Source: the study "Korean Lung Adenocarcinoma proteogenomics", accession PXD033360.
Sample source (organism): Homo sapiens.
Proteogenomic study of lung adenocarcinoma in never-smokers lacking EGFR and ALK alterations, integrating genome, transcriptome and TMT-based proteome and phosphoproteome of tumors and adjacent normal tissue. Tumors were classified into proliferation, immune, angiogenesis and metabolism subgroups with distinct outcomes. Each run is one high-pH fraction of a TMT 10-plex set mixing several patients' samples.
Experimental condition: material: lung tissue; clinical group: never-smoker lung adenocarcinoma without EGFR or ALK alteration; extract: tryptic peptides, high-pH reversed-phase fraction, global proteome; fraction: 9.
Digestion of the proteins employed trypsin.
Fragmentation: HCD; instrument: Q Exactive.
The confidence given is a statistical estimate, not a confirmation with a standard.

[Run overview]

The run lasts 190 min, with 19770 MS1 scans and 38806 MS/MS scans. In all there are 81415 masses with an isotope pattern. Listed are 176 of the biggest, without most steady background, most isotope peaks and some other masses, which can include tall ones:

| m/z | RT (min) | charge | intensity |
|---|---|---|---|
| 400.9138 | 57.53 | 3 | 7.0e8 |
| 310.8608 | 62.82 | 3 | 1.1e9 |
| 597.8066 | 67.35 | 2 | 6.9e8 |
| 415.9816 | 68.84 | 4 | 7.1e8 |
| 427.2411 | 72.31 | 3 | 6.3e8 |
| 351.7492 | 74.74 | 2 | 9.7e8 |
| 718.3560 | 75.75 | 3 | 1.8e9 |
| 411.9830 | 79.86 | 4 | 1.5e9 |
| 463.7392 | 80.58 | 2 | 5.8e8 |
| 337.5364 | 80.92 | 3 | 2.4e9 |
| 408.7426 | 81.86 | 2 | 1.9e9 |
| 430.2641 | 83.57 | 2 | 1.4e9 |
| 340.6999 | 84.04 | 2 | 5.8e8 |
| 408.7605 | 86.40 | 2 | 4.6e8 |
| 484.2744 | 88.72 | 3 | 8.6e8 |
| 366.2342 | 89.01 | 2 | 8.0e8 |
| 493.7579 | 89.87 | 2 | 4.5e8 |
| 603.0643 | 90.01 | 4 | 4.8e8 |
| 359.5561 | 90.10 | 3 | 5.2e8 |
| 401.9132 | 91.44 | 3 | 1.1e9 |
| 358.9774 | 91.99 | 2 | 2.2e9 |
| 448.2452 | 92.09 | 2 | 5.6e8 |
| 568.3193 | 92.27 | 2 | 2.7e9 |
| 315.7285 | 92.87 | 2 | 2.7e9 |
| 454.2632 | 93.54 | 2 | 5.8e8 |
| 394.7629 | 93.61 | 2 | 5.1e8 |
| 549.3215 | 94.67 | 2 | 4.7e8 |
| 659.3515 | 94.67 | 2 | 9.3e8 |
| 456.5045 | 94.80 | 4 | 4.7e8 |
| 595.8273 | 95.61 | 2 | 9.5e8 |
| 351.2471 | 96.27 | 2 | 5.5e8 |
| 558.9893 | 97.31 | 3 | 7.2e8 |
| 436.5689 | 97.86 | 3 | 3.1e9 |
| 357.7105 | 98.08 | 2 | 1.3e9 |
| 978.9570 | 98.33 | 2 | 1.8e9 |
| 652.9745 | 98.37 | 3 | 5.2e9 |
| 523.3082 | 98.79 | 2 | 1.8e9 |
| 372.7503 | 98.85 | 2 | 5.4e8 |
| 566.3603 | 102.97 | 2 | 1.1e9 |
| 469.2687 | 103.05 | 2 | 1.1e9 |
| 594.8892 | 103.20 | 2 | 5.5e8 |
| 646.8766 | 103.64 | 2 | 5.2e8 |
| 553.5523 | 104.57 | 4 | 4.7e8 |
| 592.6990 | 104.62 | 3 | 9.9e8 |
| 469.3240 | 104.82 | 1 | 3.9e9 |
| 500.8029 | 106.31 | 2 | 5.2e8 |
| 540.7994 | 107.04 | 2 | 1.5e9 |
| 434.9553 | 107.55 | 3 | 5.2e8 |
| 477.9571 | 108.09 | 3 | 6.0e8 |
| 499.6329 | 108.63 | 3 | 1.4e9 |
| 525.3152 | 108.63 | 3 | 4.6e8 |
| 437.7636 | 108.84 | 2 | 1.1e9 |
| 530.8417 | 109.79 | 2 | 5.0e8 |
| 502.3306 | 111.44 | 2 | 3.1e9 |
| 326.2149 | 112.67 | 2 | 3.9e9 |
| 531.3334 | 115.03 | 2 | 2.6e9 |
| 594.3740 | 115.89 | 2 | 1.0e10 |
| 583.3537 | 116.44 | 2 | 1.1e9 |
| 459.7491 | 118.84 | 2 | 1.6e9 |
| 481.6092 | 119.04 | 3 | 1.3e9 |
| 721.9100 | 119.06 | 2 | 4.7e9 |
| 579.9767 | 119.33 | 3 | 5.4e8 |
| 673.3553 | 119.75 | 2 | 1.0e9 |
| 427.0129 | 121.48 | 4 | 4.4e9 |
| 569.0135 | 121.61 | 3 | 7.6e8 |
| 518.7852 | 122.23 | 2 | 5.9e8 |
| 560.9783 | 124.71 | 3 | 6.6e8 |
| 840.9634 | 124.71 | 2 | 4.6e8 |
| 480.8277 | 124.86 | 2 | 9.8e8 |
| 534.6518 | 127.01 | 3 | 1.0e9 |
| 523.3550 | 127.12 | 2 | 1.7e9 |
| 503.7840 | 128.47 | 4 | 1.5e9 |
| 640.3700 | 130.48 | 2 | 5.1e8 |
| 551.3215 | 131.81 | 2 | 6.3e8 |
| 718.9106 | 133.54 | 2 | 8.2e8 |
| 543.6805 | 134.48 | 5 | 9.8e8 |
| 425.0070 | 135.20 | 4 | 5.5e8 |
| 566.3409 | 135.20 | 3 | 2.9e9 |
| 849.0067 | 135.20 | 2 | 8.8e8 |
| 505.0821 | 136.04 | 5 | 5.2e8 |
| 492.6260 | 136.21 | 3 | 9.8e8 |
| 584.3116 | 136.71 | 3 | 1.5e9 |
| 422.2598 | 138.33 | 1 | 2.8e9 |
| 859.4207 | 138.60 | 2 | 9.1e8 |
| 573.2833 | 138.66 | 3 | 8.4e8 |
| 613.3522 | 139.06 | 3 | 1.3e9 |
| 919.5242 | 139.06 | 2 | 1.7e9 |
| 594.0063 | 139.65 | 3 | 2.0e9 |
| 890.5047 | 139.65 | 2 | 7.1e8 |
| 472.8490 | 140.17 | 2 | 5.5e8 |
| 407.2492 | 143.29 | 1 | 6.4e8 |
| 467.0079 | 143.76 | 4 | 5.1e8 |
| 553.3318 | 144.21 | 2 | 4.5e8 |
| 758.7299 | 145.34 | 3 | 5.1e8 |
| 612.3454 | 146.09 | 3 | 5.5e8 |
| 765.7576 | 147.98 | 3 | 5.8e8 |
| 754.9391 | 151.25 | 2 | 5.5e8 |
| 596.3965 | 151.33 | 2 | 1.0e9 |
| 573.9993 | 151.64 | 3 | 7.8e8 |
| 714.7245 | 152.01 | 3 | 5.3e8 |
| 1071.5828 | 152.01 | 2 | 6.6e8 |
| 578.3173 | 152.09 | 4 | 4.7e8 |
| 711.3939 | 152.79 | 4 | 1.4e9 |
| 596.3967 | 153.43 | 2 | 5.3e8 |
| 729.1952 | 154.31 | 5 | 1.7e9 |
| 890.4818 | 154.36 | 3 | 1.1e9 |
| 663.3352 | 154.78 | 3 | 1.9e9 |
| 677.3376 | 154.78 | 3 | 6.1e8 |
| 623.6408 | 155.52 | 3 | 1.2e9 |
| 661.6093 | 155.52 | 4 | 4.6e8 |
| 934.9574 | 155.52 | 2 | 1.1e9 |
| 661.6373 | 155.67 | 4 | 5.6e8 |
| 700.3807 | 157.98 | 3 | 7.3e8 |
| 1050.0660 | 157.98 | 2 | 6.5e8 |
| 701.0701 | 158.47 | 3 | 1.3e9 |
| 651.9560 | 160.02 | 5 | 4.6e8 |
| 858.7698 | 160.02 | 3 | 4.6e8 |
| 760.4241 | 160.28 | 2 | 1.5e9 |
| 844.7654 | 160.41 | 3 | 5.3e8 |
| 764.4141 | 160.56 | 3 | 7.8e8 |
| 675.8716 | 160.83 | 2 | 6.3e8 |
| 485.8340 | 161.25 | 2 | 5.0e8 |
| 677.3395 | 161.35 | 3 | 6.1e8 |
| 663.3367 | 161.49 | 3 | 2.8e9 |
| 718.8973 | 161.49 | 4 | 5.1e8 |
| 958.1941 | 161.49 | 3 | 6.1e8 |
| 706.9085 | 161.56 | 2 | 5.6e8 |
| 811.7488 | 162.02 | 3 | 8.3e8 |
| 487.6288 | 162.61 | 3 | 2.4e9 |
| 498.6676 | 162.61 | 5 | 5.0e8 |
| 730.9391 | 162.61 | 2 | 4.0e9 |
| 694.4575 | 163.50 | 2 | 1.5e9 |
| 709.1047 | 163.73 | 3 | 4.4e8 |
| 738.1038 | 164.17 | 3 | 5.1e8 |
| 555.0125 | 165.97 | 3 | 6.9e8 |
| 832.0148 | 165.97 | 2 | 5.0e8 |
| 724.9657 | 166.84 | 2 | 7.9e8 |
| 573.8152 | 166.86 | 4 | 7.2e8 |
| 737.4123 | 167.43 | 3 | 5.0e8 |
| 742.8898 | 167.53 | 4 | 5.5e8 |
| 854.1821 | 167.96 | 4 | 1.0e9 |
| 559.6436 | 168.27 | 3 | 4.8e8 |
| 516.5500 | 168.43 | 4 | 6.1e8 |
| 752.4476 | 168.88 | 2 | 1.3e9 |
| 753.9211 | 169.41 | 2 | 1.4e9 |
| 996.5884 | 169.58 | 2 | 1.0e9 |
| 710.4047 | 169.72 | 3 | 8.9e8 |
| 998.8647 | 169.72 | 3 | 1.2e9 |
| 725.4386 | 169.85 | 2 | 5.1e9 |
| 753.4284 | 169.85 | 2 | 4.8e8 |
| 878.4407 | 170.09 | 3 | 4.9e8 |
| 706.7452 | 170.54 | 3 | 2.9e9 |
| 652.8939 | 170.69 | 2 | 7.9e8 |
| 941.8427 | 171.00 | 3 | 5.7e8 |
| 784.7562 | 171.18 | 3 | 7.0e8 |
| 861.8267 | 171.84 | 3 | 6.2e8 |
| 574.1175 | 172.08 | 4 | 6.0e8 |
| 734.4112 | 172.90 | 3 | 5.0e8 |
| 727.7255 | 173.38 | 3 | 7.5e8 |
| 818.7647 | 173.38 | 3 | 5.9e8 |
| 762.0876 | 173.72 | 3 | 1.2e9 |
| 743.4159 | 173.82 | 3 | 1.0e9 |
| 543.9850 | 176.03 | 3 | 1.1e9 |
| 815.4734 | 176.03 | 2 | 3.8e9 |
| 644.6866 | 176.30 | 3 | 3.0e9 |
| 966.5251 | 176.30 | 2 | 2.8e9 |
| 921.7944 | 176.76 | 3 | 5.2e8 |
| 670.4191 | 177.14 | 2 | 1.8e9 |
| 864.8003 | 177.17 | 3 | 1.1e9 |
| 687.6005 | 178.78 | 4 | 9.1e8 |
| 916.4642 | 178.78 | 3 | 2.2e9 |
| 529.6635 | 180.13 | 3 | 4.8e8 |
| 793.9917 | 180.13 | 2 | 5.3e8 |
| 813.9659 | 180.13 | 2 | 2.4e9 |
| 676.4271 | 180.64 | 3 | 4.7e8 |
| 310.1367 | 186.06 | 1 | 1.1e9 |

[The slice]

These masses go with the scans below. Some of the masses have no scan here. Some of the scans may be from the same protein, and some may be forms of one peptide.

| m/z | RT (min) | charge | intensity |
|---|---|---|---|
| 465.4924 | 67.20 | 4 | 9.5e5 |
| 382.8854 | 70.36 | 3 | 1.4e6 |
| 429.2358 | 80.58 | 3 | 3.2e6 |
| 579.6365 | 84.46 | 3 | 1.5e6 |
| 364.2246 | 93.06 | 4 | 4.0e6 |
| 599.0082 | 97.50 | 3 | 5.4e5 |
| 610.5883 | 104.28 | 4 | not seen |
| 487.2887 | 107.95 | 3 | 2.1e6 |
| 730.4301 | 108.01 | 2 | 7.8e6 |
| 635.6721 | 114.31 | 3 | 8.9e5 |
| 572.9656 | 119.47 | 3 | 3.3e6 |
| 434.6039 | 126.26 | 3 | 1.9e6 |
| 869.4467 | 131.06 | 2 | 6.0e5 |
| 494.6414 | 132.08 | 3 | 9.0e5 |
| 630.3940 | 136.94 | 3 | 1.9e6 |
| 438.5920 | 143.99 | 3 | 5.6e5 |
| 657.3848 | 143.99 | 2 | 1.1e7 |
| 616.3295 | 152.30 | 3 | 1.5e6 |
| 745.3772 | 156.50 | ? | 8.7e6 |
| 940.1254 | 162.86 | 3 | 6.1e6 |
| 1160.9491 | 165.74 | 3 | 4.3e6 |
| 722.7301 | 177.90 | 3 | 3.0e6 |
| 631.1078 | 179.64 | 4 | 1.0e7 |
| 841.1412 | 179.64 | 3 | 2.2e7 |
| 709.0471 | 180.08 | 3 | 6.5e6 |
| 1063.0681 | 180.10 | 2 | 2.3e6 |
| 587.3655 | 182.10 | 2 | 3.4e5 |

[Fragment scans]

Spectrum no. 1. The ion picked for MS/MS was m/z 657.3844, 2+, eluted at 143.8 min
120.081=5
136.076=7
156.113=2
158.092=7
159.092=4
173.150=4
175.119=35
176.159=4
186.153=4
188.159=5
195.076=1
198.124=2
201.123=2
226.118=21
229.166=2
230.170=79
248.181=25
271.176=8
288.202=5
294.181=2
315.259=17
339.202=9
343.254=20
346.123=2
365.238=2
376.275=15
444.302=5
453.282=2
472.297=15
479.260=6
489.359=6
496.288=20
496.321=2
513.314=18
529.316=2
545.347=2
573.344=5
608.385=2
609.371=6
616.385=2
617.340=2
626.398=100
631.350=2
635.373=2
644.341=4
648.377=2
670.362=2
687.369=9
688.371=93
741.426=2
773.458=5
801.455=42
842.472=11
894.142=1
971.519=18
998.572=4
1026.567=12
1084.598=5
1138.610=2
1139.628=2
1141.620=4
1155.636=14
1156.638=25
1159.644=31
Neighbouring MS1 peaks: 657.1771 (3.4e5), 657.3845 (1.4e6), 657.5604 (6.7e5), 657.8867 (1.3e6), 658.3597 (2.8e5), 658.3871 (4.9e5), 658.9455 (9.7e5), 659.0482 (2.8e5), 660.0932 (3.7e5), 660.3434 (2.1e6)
Sequences that fit:
* [TMT6plex]-IETDLPQIR | 0.99
Source protein: Sister chromatid cohesion protein PDS5 homolog A (PDS5A, Q29RF7)
Peak assignments: y1-NH3 158.09, y1 175.12, internal PQ-CO 198.12, internal PQ 226.12, tag ion 230.17, y2-NH3 271.18, y2 288.20, a1 315.26, internal LPQ 339.20, b1 343.25, internal ETD 346.12, a2 444.30, b2 472.30, y4-NH3 496.29, y4 513.31, a3 545.35, b3 573.34, y5-NH3 609.37, y5 626.40, precursor-H2O++ 648.38, b4-H2O 670.36, b4 688.37, y6 741.43, a5 773.46, b5 801.46, y7 842.47, y8 971.52, a7 998.57, b7 1026.57

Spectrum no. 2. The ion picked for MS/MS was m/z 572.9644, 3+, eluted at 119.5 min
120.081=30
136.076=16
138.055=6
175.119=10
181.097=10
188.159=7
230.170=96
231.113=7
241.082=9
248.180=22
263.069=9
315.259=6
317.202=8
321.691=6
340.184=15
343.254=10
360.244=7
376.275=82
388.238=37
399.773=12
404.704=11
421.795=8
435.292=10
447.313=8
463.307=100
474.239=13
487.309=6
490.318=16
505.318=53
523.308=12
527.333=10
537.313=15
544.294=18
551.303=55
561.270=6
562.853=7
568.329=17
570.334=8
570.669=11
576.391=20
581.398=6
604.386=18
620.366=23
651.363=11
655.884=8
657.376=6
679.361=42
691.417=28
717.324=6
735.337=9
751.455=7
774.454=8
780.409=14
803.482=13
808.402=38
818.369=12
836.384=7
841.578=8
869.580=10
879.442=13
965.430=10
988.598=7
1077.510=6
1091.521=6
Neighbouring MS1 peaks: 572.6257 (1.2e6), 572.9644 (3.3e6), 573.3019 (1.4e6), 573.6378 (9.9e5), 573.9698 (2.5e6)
Sequences that fit:
* [TMT6plex]-SAYQEAM[Oxidation]DISK[TMT6plex] | 0.90
Source protein: 14-3-3 protein sigma (SFN, P31947)
Peak assignments: imm. Y 136.08, tag ion 230.17, internal M[Oxidation]D 263.07, b1 317.20, a2 360.24, y1 376.28, b2 388.24, y2 463.31, a3 523.31, b3 551.30, y3 576.39, a4 651.36, b4 679.36, y4 691.42, y5-CH4SO 774.45, a5 780.41, b5 808.40, b6 879.44, b8-CH4SO 1077.51

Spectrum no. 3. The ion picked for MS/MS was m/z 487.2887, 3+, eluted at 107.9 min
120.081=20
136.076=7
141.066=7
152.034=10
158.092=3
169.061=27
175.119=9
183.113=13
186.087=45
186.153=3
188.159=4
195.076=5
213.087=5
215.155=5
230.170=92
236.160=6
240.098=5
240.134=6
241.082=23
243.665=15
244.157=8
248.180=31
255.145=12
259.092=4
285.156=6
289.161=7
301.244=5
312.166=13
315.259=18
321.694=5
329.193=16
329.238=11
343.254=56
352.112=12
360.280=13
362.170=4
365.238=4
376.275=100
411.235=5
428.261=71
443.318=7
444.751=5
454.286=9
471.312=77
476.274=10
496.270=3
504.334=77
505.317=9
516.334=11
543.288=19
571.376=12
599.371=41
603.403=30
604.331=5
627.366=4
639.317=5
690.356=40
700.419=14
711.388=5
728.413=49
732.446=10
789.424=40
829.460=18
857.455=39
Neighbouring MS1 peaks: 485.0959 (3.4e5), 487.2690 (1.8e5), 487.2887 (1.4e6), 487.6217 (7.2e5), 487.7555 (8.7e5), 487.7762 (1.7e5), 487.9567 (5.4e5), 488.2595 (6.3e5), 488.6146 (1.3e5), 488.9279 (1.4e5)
Sequences that fit:
* [TMT6plex]-LQQEEVQK[TMT6plex] | 0.99
Source protein: Kinectin (KTN1, Q86UP2)
Peak assignments: tag ion 230.17, internal EE-H2O 241.08, y2-NH3++ 244.16, internal EE 259.09, a1 315.26, b1 343.25, y1 376.28, a2 443.32, b2-NH3 454.29, b2 471.31, y2 504.33, a3 571.38, b3 599.37, y3 603.40, a4 700.42, b4-NH3 711.39, b4 728.41, y4 732.45, a5 829.46, b5 857.46

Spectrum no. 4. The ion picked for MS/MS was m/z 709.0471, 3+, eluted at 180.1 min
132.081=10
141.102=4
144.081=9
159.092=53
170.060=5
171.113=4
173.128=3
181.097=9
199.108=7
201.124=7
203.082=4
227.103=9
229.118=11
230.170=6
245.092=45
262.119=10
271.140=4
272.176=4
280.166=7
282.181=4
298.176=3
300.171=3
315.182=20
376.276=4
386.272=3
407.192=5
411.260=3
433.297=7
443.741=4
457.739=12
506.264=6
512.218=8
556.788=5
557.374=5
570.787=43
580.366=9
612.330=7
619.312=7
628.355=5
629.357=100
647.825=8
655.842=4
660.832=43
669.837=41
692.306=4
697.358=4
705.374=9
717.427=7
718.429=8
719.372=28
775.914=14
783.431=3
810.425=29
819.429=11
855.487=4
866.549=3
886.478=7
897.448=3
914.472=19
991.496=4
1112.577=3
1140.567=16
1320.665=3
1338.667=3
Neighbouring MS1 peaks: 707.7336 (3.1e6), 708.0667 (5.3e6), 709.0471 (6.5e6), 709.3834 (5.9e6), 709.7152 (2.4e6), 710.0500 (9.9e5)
Sequences that fit:
* [TMT6plex]-RGADPGMPEPTVLSLLWG | 0.99
Source protein: Mitochondrial import receptor subunit TOM7 homolog (TOMM7, Q9P0U1)
Peak assignments: imm. W 159.09, internal PT-CO 171.11, internal TV-CO 173.13, internal PT-H2O 181.10, internal PT 199.11, internal TV 201.12, internal PE 227.10, tag ion 230.17, y2 262.12, internal LW-CO 272.18, internal PTV-H2O 280.17, internal PTV 298.18, internal LW 300.17, b4++ 315.18, b1 386.27, internal PTVL 411.26, b7++ 457.74, b8++ 506.26, internal PGMPE 512.22, b9++ 570.79, b4-NH3 612.33, b10++ 619.31, b4 629.36, b11-H2O++ 660.83, b11++ 669.84, b12++ 719.37, b13++ 775.91, b6 783.43, b14-H2O++ 810.43, b14++ 819.43, a7 886.48, b7-NH3 897.45, b7 914.47, a9 1112.58, b9 1140.57, b11-H2O 1320.67, b11 1338.67

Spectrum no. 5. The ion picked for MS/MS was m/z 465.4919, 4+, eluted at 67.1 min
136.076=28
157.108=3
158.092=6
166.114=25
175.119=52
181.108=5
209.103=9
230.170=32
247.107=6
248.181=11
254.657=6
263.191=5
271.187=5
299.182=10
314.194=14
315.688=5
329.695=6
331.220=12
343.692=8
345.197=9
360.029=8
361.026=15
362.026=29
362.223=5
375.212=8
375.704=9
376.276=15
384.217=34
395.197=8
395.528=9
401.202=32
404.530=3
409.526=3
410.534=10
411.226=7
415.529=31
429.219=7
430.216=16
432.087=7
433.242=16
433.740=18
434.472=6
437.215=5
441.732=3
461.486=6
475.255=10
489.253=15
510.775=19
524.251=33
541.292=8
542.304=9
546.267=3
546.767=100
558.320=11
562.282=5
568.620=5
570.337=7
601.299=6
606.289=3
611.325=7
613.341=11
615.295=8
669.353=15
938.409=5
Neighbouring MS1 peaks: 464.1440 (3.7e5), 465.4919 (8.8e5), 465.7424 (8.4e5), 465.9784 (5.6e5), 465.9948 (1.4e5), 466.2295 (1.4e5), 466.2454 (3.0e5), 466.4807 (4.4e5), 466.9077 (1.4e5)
Sequences that fit:
* [TMT6plex]-DRGQYQDHAIDRR | 0.99
Source protein: Scaffold attachment factor B2 (SAFB2, Q14151)
Peak assignments: imm. Y 136.08, y1-H2O 157.11, y1-NH3 158.09, y2++ 166.11, y1 175.12, internal HA-CO 181.11, internal HA 209.10, tag ion 230.17, y2-NH3 314.19, y5++ 315.69, y2 331.22, b4++ 343.69, b1 345.20, y6-H2O++ 375.21, y6-NH3++ 375.70, y6++ 384.22, b8+++ 410.53, y3-NH3 429.22, internal DHAI 437.22, y7++ 441.73, b6++ 489.25, b3-NH3 541.29, y4-NH3 542.30, b7++ 546.77, b3 558.32, b12+++ 562.28, b8-H2O++ 606.29, y5-NH3 613.34, b8++ 615.30, b4-NH3 669.35

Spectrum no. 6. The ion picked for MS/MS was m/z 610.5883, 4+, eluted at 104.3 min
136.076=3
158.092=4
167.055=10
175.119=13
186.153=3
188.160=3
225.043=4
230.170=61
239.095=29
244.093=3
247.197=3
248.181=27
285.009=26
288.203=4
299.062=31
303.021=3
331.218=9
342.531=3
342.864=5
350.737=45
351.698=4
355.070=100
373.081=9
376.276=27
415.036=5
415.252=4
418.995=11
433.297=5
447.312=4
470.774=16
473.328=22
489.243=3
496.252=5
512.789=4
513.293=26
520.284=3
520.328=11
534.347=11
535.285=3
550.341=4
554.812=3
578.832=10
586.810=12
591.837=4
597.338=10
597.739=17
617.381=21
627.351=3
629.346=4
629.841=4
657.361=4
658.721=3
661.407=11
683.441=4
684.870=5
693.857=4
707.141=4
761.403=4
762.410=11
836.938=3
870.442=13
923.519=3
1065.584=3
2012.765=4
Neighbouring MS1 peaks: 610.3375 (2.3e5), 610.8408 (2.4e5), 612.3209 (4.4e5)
Sequences that fit:
* [TMT6plex]-TPLRQDLEANEQDARPK[TMT6plex] | 0.95
Source protein: Isoform 3 of Ligand-dependent corepressor (LCOR, Q96JN0-3)
Peak assignments: tag ion 230.17, b1 331.22, y4++ 350.74, y1 376.28, b6++ 470.77, y2 473.33, b8++ 591.84, b9++ 627.35, y9++ 629.35, y4-NH3 683.44, y10++ 693.86, b13++ 870.44, b6-NH3 923.52

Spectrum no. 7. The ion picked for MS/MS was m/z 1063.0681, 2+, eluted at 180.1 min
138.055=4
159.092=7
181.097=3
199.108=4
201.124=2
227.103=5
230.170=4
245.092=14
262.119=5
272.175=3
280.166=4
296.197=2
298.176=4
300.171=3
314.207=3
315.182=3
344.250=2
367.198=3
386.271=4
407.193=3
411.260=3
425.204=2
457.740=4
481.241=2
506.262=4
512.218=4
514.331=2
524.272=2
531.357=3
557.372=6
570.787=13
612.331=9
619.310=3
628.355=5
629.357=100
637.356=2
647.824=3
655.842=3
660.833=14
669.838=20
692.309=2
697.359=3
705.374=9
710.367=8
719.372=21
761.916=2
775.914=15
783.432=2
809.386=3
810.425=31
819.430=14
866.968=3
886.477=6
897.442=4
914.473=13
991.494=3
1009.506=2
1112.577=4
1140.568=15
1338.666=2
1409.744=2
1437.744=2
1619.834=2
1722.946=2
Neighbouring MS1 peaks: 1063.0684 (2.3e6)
Same neutral mass as scan 4, at another charge and at about the same time. The peaks in common include that scan's b9++, b10++, b11, b11++, b12++, b13++, b14++ and y2.
Sequences that fit:
* [TMT6plex]-RGADPGMPEPTVLSLLWG | 0.99
Source protein: Mitochondrial import receptor subunit TOM7 homolog (TOMM7, Q9P0U1)
Peak assignments: imm. W 159.09, internal PT-H2O 181.10, internal PT 199.11, internal TV 201.12, internal PE 227.10, tag ion 230.17, y2 262.12, internal LW-CO 272.18, internal PTV-H2O 280.17, internal TVL-H2O 296.20, internal PTV 298.18, internal LW 300.17, internal TVL 314.21, b1 386.27, internal PTVL 411.26, internal PEPT 425.20, internal PGMPE 512.22, b3 514.33, internal PEPTV 524.27, b9++ 570.79, b4-NH3 612.33, b10++ 619.31, b4 629.36, internal PEPTVL 637.36, b11-H2O++ 660.83, b11++ 669.84, b12-H2O++ 710.37, b12++ 719.37, b13++ 775.91, b6 783.43, b14-H2O++ 810.43, b14++ 819.43, b15-H2O++ 866.97, a7 886.48, b7-NH3 897.44, b7 914.47, a9 1112.58, b9 1140.57, b11 1338.67, a12 1409.74, b12 1437.74, b14-H2O 1619.83

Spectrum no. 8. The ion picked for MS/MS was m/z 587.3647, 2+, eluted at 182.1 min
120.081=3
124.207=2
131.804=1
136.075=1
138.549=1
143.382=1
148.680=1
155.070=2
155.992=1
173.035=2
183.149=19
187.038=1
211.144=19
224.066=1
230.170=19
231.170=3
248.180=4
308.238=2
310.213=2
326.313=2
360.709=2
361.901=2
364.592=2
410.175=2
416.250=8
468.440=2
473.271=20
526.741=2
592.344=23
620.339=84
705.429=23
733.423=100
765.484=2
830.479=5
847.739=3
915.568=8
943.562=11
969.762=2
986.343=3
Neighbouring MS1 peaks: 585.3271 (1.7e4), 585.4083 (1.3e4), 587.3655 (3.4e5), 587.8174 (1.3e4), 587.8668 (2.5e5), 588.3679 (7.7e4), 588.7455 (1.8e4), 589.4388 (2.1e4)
Sequences that fit:
* [TMT6plex]-WGFIPLVI | 0.98
Source protein: Mitochondrial import receptor subunit TOM7 homolog (TOMM7, Q9P0U1)
Peak assignments: imm. F 120.08, internal IP-CO 183.15, internal IP 211.14, tag ion 230.17, y2 231.17, internal PLV 310.21, b1 416.25, b2 473.27, a3 592.34, b3 620.34, a4 705.43, b4 733.42, b5 830.48, a6 915.57, b6 943.56

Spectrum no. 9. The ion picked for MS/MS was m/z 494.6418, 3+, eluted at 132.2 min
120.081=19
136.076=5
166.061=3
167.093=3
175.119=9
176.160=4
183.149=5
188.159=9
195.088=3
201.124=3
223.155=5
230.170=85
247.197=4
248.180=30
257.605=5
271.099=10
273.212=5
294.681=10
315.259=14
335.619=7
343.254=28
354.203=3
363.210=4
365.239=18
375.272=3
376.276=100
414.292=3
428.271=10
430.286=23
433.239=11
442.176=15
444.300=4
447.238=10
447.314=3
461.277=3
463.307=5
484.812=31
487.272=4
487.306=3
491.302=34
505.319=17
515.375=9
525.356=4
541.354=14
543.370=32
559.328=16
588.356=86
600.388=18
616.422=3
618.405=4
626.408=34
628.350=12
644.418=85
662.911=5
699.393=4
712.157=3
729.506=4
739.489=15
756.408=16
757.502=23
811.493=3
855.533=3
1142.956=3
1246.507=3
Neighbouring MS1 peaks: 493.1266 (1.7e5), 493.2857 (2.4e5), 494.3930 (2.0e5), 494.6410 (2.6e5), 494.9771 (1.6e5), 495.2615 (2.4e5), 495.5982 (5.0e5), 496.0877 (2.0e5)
Sequences that fit:
* [TMT6plex]-LSLTLHPDK[TMT6plex] | 0.99
Source protein: DnaJ homolog subfamily C member 1 (DNAJC1, Q96KC8)
Peak assignments: internal SL 201.12, tag ion 230.17, y3++ 294.68, a1 315.26, b1 343.25, y4-H2O++ 354.20, y4++ 363.21, y1 376.28, b2 430.29, b7-H2O++ 487.31, y2 491.30, a3 515.38, b3-H2O 525.36, b3 543.37, y3 588.36, a4 616.42, b4-H2O 626.41, b4 644.42, a5 729.51, b5-H2O 739.49, b5 757.50

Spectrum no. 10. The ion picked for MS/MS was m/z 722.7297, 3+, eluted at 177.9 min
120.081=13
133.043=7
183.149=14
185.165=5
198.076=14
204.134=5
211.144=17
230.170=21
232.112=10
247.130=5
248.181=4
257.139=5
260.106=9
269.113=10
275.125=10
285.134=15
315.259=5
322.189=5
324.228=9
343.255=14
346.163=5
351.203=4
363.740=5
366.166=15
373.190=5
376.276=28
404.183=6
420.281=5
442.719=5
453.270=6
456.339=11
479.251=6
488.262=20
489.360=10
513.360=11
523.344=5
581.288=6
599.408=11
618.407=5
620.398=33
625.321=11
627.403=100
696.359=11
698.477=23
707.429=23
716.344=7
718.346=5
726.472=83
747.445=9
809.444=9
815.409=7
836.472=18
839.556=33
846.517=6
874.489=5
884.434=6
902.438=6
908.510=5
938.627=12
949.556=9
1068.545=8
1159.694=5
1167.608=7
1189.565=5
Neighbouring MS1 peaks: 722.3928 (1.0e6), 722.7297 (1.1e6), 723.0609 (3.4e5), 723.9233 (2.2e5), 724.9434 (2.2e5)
Sequences that fit:
* [TMT6plex]-Q[Deamidated]NDQVSFASLVEELK[TMT6plex] | 0.60
* [TMT6plex]-QN[Deamidated]DQVSFASLVEELK[TMT6plex] | 0.15
* [TMT6plex]-QNDQ[Deamidated]VSFASLVEELK[TMT6plex] | 0.15
Source protein: Kinectin (KTN1, Q86UP2)
Peak assignments under the best match: imm. F 120.08, tag ion 230.17, y1 376.28, y2 489.36, y3 618.41, b4 716.34, y4 747.45, b5 815.41, y5 846.52, b6-H2O 884.43, b6 902.44, b9-H2O 1189.57

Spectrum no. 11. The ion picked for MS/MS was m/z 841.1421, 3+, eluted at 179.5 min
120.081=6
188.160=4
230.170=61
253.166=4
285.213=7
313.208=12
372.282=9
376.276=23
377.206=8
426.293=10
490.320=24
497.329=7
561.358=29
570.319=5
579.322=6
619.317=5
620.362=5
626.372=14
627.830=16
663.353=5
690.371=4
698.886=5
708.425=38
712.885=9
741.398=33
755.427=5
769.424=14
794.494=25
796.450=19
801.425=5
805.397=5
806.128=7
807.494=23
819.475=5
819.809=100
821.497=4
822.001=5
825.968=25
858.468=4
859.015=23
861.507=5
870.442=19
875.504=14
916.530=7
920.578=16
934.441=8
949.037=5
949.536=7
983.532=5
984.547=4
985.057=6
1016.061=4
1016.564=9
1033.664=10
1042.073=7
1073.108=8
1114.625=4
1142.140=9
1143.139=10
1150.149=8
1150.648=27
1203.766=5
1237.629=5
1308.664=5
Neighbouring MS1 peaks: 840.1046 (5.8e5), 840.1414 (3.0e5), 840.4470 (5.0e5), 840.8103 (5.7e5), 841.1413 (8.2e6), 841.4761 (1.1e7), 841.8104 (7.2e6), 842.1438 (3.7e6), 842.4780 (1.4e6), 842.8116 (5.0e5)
Sequences that fit:
* [TMT6plex]-M[Oxidation]LAEDELRDAVLLVFANK[TMT6plex] | 0.99
Source protein: ADP-ribosylation factor 1 (ARF1, P84077) (or a close relative)
Peak assignments: imm. F 120.08, tag ion 230.17, y1 376.28, b1 377.21, b2-CH4SO 426.29, y2 490.32, b3-CH4SO 497.33, y3 561.36, b4-CH4SO 626.37, b4 690.37, y4 708.43, b5-CH4SO 741.40, y12++ 794.49, b12++ 801.43, b5 805.40, y5 807.49, precursor-CH4SO+++ 819.81, y13++ 859.02, b6-CH4SO 870.44, y14++ 916.53, y6 920.58, b6 934.44, b7-CH4SO 983.53, b16++ 1016.56, y7 1033.66, y17++ 1073.11, y9 1203.77

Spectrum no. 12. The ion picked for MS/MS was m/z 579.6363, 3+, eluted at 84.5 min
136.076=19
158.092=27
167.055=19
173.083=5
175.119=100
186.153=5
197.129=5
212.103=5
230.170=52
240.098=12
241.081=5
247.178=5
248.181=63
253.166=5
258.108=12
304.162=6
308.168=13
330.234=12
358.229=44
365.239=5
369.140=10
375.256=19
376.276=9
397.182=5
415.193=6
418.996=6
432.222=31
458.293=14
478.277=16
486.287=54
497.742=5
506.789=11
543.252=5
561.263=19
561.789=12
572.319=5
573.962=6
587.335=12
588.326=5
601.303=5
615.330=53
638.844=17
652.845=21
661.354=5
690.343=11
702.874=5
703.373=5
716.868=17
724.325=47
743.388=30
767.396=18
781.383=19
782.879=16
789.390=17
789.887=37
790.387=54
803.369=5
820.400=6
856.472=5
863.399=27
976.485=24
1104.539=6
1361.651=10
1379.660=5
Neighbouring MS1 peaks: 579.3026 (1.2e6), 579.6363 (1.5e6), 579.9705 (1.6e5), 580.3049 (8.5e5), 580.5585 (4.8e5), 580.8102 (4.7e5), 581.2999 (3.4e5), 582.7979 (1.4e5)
Sequences that fit:
* [TMT6plex]-QQEQLRYEQER picked at isotope +1 | 0.99
Source protein: Scaffold attachment factor B2 (SAFB2, Q14151)
Peak assignments: imm. Y 136.08, y1-NH3 158.09, y1 175.12, tag ion 230.17, internal QE-H2O 240.10, internal QE 258.11, y2 304.16, a1 330.23, b1 358.23, y3-NH3 415.19, y3 432.22, a2 458.29, b2 486.29, b6++ 506.79, y4-H2O 543.25, y4 561.26, a3 587.34, b7++ 588.33, b3 615.33, b8++ 652.85, b9++ 716.87, y5 724.33, b4 743.39, b5 856.47, y6-NH3 863.40, y7-NH3 976.49, y8-NH3 1104.54, y10-NH3 1361.65

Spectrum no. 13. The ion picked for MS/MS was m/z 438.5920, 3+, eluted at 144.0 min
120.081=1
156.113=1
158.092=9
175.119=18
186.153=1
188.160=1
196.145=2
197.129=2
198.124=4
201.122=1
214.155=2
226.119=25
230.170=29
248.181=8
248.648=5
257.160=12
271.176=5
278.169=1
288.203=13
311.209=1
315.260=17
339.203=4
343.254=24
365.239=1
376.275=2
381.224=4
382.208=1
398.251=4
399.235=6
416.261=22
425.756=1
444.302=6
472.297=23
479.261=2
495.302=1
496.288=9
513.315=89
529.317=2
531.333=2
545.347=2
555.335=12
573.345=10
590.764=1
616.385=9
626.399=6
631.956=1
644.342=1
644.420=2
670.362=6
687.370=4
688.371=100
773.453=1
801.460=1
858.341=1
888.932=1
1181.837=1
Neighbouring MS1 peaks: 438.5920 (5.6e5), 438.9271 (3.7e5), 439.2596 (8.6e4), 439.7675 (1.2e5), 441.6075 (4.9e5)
Same neutral mass as scan 1, at another charge and at about the same time. Shared peaks include scan 1's b2, b3, b4, b5, y1, y2, y4 and y5.
Sequences that fit:
* [TMT6plex]-IETDLPQIR | 0.99
Source protein: Sister chromatid cohesion protein PDS5 homolog A (PDS5A, Q29RF7)
Peak assignments: y1-NH3 158.09, y1 175.12, internal PQ-CO 198.12, internal PQ 226.12, tag ion 230.17, y4-NH3++ 248.65, y4++ 257.16, y2-NH3 271.18, y2 288.20, a1 315.26, internal LPQ 339.20, b1 343.25, y3-H2O 398.25, y3-NH3 399.24, y3 416.26, a2 444.30, b2 472.30, y4-H2O 495.30, y4-NH3 496.29, y4 513.32, a3 545.35, b3-H2O 555.34, b3 573.35, y5 626.40, b4-H2O 670.36, b4 688.37, b5 801.46

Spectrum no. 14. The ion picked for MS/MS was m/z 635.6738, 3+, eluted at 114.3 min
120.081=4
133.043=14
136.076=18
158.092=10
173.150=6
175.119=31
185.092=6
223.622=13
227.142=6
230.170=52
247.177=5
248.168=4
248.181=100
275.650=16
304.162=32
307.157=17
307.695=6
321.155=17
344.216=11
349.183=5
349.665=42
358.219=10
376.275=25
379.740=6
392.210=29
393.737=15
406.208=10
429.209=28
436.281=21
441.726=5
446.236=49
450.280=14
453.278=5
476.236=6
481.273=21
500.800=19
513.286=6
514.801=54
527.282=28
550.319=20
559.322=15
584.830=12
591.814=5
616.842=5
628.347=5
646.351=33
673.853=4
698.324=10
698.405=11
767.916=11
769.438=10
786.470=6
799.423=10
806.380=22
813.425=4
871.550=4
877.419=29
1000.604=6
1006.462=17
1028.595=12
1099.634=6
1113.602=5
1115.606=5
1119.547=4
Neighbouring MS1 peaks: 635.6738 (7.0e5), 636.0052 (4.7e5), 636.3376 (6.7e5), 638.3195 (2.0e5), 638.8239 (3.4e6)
Sequences that fit:
* [TMT6plex]-RVETALEAC[Carbamidomethyl]SLPSSR | 0.99
Source protein: 1-phosphatidylinositol 4,5-bisphosphate phosphodiesterase beta-1 (PLCB1, Q9NQ66)
Peak assignments: imm. C(cam) 133.04, y1-NH3 158.09, y1 175.12, internal PS 185.09, y4++ 223.62, tag ion 230.17, b3++ 307.70, y3 349.18, b4++ 358.22, b5++ 393.74, y4-NH3 429.21, y4 446.24, b6++ 450.28, b7++ 514.80, b8++ 550.32, y5 559.32, y6-H2O 628.35, y6 646.35, b10++ 673.85, b4-NH3 698.41, b5-NH3 769.44, b5 786.47, y7 806.38, b13-H2O++ 813.43, y8 877.42, a7 1000.60, y9 1006.46, b7 1028.60, b8 1099.63, y10 1119.55

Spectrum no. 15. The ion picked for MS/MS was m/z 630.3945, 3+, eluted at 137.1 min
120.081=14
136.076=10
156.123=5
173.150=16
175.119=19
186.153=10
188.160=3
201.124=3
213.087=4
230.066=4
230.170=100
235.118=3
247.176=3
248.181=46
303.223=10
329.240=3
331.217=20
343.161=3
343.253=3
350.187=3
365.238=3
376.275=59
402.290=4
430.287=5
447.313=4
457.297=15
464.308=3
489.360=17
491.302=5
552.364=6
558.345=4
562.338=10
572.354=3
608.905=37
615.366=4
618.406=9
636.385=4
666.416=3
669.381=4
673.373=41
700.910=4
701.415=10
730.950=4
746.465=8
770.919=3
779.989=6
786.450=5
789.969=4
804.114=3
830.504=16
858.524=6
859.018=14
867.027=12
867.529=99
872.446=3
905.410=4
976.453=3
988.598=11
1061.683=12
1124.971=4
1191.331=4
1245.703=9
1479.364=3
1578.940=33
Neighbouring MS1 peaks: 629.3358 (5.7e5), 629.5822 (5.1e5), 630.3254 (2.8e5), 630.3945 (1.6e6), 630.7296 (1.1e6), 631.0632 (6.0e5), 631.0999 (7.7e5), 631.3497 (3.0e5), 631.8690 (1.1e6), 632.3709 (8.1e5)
Sequences that fit:
* [TMT6plex]-TVQDLK[TMT6plex]QEIK[TMT6plex] | 0.99
Source protein: Kinectin (KTN1, Q86UP2)
Peak assignments: tag ion 230.17, a1 303.22, b1 331.22, internal VQD 343.16, y1 376.28, a2 402.29, b2 430.29, y2 489.36, y5++ 552.36, b3 558.35, b6++ 572.35, y6++ 608.91, internal K[TMT6plex]QE 615.37, y3 618.41, b7++ 636.39, y7++ 666.42, b4 673.37, b8++ 700.91, y4 746.47, y9++ 779.99, b5 786.45

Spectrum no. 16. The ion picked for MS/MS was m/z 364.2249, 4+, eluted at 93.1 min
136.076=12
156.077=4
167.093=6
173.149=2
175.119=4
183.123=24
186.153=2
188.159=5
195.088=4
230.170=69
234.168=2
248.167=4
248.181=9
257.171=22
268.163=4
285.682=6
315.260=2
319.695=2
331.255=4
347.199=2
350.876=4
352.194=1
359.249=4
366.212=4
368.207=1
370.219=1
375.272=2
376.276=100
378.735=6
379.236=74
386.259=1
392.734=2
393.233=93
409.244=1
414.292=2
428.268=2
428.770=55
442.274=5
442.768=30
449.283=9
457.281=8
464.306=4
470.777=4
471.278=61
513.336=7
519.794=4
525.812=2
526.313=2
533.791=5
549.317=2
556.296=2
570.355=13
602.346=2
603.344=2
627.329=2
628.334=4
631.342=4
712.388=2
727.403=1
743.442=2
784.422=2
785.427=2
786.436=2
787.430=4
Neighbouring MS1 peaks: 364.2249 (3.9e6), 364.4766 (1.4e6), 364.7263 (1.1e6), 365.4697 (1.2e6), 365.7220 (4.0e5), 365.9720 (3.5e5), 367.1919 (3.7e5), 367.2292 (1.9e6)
Sequences that fit: no confident match

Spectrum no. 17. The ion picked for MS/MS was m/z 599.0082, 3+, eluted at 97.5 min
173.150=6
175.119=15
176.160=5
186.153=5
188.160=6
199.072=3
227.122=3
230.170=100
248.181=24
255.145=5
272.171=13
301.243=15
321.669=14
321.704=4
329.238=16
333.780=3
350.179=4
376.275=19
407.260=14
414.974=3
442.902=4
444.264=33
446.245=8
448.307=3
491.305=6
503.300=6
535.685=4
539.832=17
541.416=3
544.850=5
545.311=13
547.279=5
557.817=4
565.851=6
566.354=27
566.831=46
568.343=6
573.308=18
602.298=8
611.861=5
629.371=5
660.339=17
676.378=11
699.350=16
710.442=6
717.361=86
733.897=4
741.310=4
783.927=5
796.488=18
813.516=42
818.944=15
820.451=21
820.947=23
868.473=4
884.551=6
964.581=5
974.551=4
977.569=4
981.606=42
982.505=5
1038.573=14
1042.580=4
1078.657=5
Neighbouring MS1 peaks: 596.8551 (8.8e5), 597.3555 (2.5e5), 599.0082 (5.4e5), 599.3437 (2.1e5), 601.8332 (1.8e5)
Sequences that fit:
* [TMT6plex]-VDESGPPAPSK[TMT6plex]PR | 0.99
Source protein: Sister chromatid cohesion protein PDS5 homolog A (PDS5A, Q29RF7)
Peak assignments: y1 175.12, tag ion 230.17, y2-NH3 255.15, y2 272.17, a1 301.24, b1 329.24, y5++ 407.26, b2 444.26, y7++ 491.31, y8++ 539.83, a3 545.31, y9++ 568.34, b3 573.31, y10++ 611.86, b4 660.34, y11++ 676.38, b5-H2O 699.35, internal PAPSK[TMT6plex] 710.44, b5 717.36, y12++ 733.90, y5-NH3 796.49, y5 813.52, y6 884.55, y7-NH3 964.58, y7 981.61, b8 982.51, y8 1078.66

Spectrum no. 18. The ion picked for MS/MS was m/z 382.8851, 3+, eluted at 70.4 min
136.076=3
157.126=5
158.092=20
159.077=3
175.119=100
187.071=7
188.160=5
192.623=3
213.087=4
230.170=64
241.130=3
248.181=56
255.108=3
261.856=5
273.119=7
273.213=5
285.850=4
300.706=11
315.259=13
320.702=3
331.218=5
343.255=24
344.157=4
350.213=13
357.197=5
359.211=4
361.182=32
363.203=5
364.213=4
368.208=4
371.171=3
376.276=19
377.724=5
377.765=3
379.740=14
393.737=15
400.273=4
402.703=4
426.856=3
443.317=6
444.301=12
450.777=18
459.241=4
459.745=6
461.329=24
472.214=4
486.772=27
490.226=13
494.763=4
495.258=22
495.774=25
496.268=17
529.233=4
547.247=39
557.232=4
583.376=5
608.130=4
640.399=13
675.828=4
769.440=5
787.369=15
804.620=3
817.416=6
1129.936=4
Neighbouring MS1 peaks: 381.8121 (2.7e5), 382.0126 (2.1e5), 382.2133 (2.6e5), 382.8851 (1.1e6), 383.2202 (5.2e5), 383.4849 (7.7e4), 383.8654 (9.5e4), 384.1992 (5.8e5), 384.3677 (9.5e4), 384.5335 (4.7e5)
Sequences that fit:
* [TMT6plex]-LTRGEADR | 0.99
Source protein: Small ribosomal subunit protein eS10 (RPS10, P46783)
Peak assignments: y1-NH3 158.09, internal GE-CO 159.08, y1 175.12, internal GE 187.07, tag ion 230.17, y2-NH3 273.12, b3++ 300.71, a1 315.26, b4-NH3++ 320.70, b1 343.26, y3-NH3 344.16, y3 361.18, b5++ 393.74, y7++ 402.70, b2 444.30, y4-H2O 472.21, b7++ 486.77, y4 490.23, y5-H2O 529.23, y5 547.25, b3-NH3 583.38, b4-NH3 640.40, b5-NH3 769.44, y7-NH3 787.37

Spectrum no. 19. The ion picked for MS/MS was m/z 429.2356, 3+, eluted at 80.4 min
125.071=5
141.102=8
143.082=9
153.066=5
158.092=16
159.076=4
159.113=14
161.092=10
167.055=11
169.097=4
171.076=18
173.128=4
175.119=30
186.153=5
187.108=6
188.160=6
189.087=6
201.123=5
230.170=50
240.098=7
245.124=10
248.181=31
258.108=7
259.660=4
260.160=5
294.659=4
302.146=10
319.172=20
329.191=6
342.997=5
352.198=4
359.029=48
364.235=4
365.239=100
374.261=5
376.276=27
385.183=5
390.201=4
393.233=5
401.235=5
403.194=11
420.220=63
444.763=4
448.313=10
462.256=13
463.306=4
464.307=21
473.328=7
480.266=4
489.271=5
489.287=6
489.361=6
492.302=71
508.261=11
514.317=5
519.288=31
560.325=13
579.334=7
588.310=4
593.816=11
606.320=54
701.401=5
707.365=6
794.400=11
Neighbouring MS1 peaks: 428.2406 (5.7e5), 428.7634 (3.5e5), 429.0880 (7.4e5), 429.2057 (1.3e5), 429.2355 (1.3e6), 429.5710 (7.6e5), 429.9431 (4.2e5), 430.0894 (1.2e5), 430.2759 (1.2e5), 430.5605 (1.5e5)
Sequences that fit:
* [TMT6plex]-VYSTSVTGSR | 0.98
Source protein: SH3 domain-binding glutamic acid-rich-like protein 3 (SH3BGRL3, Q9H299)
Peak assignments: y1-NH3 158.09, internal TG 159.08, internal SV-CO 159.11, internal ST-CO 161.09, internal SV-H2O 169.10, internal ST-H2O 171.08, internal VT-CO 173.13, y1 175.12, internal SV 187.11, internal ST 189.09, internal VT 201.12, tag ion 230.17, y2-NH3 245.12, y6-H2O++ 294.66, y3-NH3 302.15, y3 319.17, y4-NH3 403.19, y4 420.22, a2 464.31, b2 492.30, y5 519.29, b3 579.33, y6-H2O 588.31, y6 606.32, y7 707.37, y8 794.40

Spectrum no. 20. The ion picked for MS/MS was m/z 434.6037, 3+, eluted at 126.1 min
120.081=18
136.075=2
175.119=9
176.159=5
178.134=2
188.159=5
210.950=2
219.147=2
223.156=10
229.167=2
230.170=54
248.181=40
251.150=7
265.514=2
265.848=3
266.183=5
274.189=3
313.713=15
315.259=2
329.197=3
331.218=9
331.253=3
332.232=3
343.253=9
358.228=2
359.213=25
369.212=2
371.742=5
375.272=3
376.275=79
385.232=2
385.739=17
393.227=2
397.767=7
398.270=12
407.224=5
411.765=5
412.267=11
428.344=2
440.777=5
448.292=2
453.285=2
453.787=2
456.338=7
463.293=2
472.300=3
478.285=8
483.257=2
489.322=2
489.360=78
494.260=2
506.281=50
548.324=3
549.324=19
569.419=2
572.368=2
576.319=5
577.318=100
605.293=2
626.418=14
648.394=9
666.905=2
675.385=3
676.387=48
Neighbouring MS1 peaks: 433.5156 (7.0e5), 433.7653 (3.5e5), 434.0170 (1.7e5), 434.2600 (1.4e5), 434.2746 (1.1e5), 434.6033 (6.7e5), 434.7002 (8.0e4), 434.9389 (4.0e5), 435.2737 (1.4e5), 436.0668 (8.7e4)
Sequences that fit:
* [TMT6plex]-EFAVHLK[TMT6plex] | 0.99
Source protein: Mucin-2 (MUC2, Q02817)
Peak assignments: imm. F 120.08, internal HL-CO 223.16, tag ion 230.17, internal HL 251.15, y3++ 313.71, a1 331.22, b1 359.21, y1 376.28, b5++ 407.22, y6++ 472.30, a2 478.29, y2 489.36, b2 506.28, a3 549.32, b3 577.32, y3 626.42, a4 648.39, b4 676.39

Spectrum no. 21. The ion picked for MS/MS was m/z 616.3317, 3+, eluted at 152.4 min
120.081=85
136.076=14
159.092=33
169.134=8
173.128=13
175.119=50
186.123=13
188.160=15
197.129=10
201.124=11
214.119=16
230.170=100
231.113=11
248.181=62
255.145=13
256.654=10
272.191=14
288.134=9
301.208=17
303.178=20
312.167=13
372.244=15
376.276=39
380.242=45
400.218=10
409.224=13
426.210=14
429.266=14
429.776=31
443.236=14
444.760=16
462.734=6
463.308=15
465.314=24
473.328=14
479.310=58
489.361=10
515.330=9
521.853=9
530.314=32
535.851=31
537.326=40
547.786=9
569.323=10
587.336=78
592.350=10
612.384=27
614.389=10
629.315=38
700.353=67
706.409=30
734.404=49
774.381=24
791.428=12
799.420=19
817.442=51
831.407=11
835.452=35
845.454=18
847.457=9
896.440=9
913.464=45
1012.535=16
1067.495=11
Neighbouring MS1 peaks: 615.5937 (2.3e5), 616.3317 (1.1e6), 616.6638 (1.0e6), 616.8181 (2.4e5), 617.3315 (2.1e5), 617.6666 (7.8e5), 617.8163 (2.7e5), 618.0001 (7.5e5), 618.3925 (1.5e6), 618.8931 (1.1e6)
Sequences that fit:
* [TMT6plex]-AAGTGFTVNVAWNGPR | 0.99
Source protein: Protein deacetylase HDAC6 (HDAC6, Q9UBN7)
Peak assignments: imm. F 120.08, imm. W 159.09, internal TV-CO 173.13, y1 175.12, internal VN-CO 186.12, internal TV 201.12, internal VN 214.12, tag ion 230.17, y2-NH3 255.15, b1 301.21, y3-NH3 312.17, b2 372.24, y7++ 400.22, y4-NH3 426.21, b3 429.27, y4 443.24, b4 530.31, b5-H2O 569.32, b5 587.34, y5 629.32, y6 700.35, a6 706.41, b6 734.40, y7 799.42, b7-H2O 817.44, b7 835.45, y8-NH3 896.44, y8 913.46, y9 1012.54

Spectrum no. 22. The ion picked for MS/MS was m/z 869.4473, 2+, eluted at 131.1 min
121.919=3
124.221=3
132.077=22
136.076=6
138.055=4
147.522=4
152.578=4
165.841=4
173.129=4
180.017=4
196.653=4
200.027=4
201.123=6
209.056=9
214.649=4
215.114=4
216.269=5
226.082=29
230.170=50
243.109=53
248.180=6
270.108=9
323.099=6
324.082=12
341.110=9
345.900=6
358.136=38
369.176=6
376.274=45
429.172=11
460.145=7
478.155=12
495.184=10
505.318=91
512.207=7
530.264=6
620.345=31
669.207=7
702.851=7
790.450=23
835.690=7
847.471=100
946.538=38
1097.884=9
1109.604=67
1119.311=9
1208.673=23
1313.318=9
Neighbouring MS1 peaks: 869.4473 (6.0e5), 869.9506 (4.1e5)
Sequences that fit:
* NQDATVYVGGLDEK[TMT6plex] | 0.99
Source protein: Splicing factor 3B subunit 4 (SF3B4, Q15427)
Peak assignments: imm. Y 136.08, internal TV-CO 173.13, internal TV 201.12, a2 215.11, b2-NH3 226.08, tag ion 230.17, b2 243.11, b3-NH3 341.11, b3 358.14, y1 376.27, b4 429.17, y2 505.32, b5-H2O 512.21, y3 620.35, y5 790.45, y6 847.47, y7 946.54, y8 1109.60, y9 1208.67

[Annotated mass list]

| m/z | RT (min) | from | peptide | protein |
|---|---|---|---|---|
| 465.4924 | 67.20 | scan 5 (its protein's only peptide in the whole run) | [TMT6plex]-DRGQYQDHAIDRR | SAFB2 (rests on one peptide) |
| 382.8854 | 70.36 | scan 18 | [TMT6plex]-LTRGEADR | RPS10 |
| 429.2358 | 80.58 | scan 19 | [TMT6plex]-VYSTSVTGSR | SH3BGRL3 |
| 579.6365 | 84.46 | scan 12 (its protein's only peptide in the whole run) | [TMT6plex]-QQEQLRYEQER picked at isotope +1 | SAFB2 (rests on one peptide) |
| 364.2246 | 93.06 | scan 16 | unlabelled | - |
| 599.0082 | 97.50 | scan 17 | [TMT6plex]-VDESGPPAPSK[TMT6plex]PR | PDS5A |
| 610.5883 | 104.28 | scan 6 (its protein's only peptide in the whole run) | [TMT6plex]-TPLRQDLEANEQDARPK[TMT6plex] | LCOR (rests on one peptide) |
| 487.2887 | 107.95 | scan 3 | [TMT6plex]-LQQEEVQK[TMT6plex] | KTN1 |
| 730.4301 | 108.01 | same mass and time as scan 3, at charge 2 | [TMT6plex]-LQQEEVQK[TMT6plex] | KTN1 |
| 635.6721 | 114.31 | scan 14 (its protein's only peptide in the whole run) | [TMT6plex]-RVETALEAC[Carbamidomethyl]SLPSSR | PLCB1 (rests on one peptide) |
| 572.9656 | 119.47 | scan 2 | [TMT6plex]-SAYQEAM[Oxidation]DISK[TMT6plex] | SFN |
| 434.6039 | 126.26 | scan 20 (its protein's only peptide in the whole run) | [TMT6plex]-EFAVHLK[TMT6plex] | MUC2 (rests on one peptide) |
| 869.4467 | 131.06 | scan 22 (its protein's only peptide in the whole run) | NQDATVYVGGLDEK[TMT6plex] | SF3B4 (rests on one peptide) |
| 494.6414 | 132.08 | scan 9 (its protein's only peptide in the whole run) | [TMT6plex]-LSLTLHPDK[TMT6plex] | DNAJC1 (rests on one peptide) |
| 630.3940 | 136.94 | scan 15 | [TMT6plex]-TVQDLK[TMT6plex]QEIK[TMT6plex] | KTN1 |
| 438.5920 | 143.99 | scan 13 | [TMT6plex]-IETDLPQIR | PDS5A |
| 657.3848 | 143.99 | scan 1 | [TMT6plex]-IETDLPQIR | PDS5A |
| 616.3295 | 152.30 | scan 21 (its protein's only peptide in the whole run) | [TMT6plex]-AAGTGFTVNVAWNGPR | HDAC6 (rests on one peptide) |
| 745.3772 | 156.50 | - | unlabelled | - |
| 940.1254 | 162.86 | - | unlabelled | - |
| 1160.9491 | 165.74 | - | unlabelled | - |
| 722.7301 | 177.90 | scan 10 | [TMT6plex]-Q[Deamidated]NDQVSFASLVEELK[TMT6plex] (site uncertain) | KTN1 |
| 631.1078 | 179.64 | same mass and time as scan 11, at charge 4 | [TMT6plex]-M[Oxidation]LAEDELRDAVLLVFANK[TMT6plex] | ARF1 (or a close relative) |
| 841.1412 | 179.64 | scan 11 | [TMT6plex]-M[Oxidation]LAEDELRDAVLLVFANK[TMT6plex] | ARF1 (or a close relative) |
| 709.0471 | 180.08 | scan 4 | [TMT6plex]-RGADPGMPEPTVLSLLWG | TOMM7 |
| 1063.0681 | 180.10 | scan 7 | [TMT6plex]-RGADPGMPEPTVLSLLWG | TOMM7 |
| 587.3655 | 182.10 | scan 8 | [TMT6plex]-WGFIPLVI | TOMM7 |

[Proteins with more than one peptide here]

- Scans 1, 13 and 17: 2 peptides of Sister chromatid cohesion protein PDS5 homolog A (PDS5A, Q29RF7). These scans cover residues 709-717 and 1257-1269 of its 1337 residues.
- Scans 3, 10 and 15: 3 peptides of Kinectin (KTN1, Q86UP2). These scans cover residues 469-476, 786-800 and 830-839 of its 1357 residues.
- Scans 4, 7 and 8: 2 peptides of Mitochondrial import receptor subunit TOM7 homolog (TOMM7, Q9P0U1). These scans cover residues 25-32 and 38-55 of its 55 residues.
- Scans 5 and 12: 2 peptides of Scaffold attachment factor B2 (SAFB2, Q14151). These scans cover residues 715-725 and 772-784 of its 953 residues.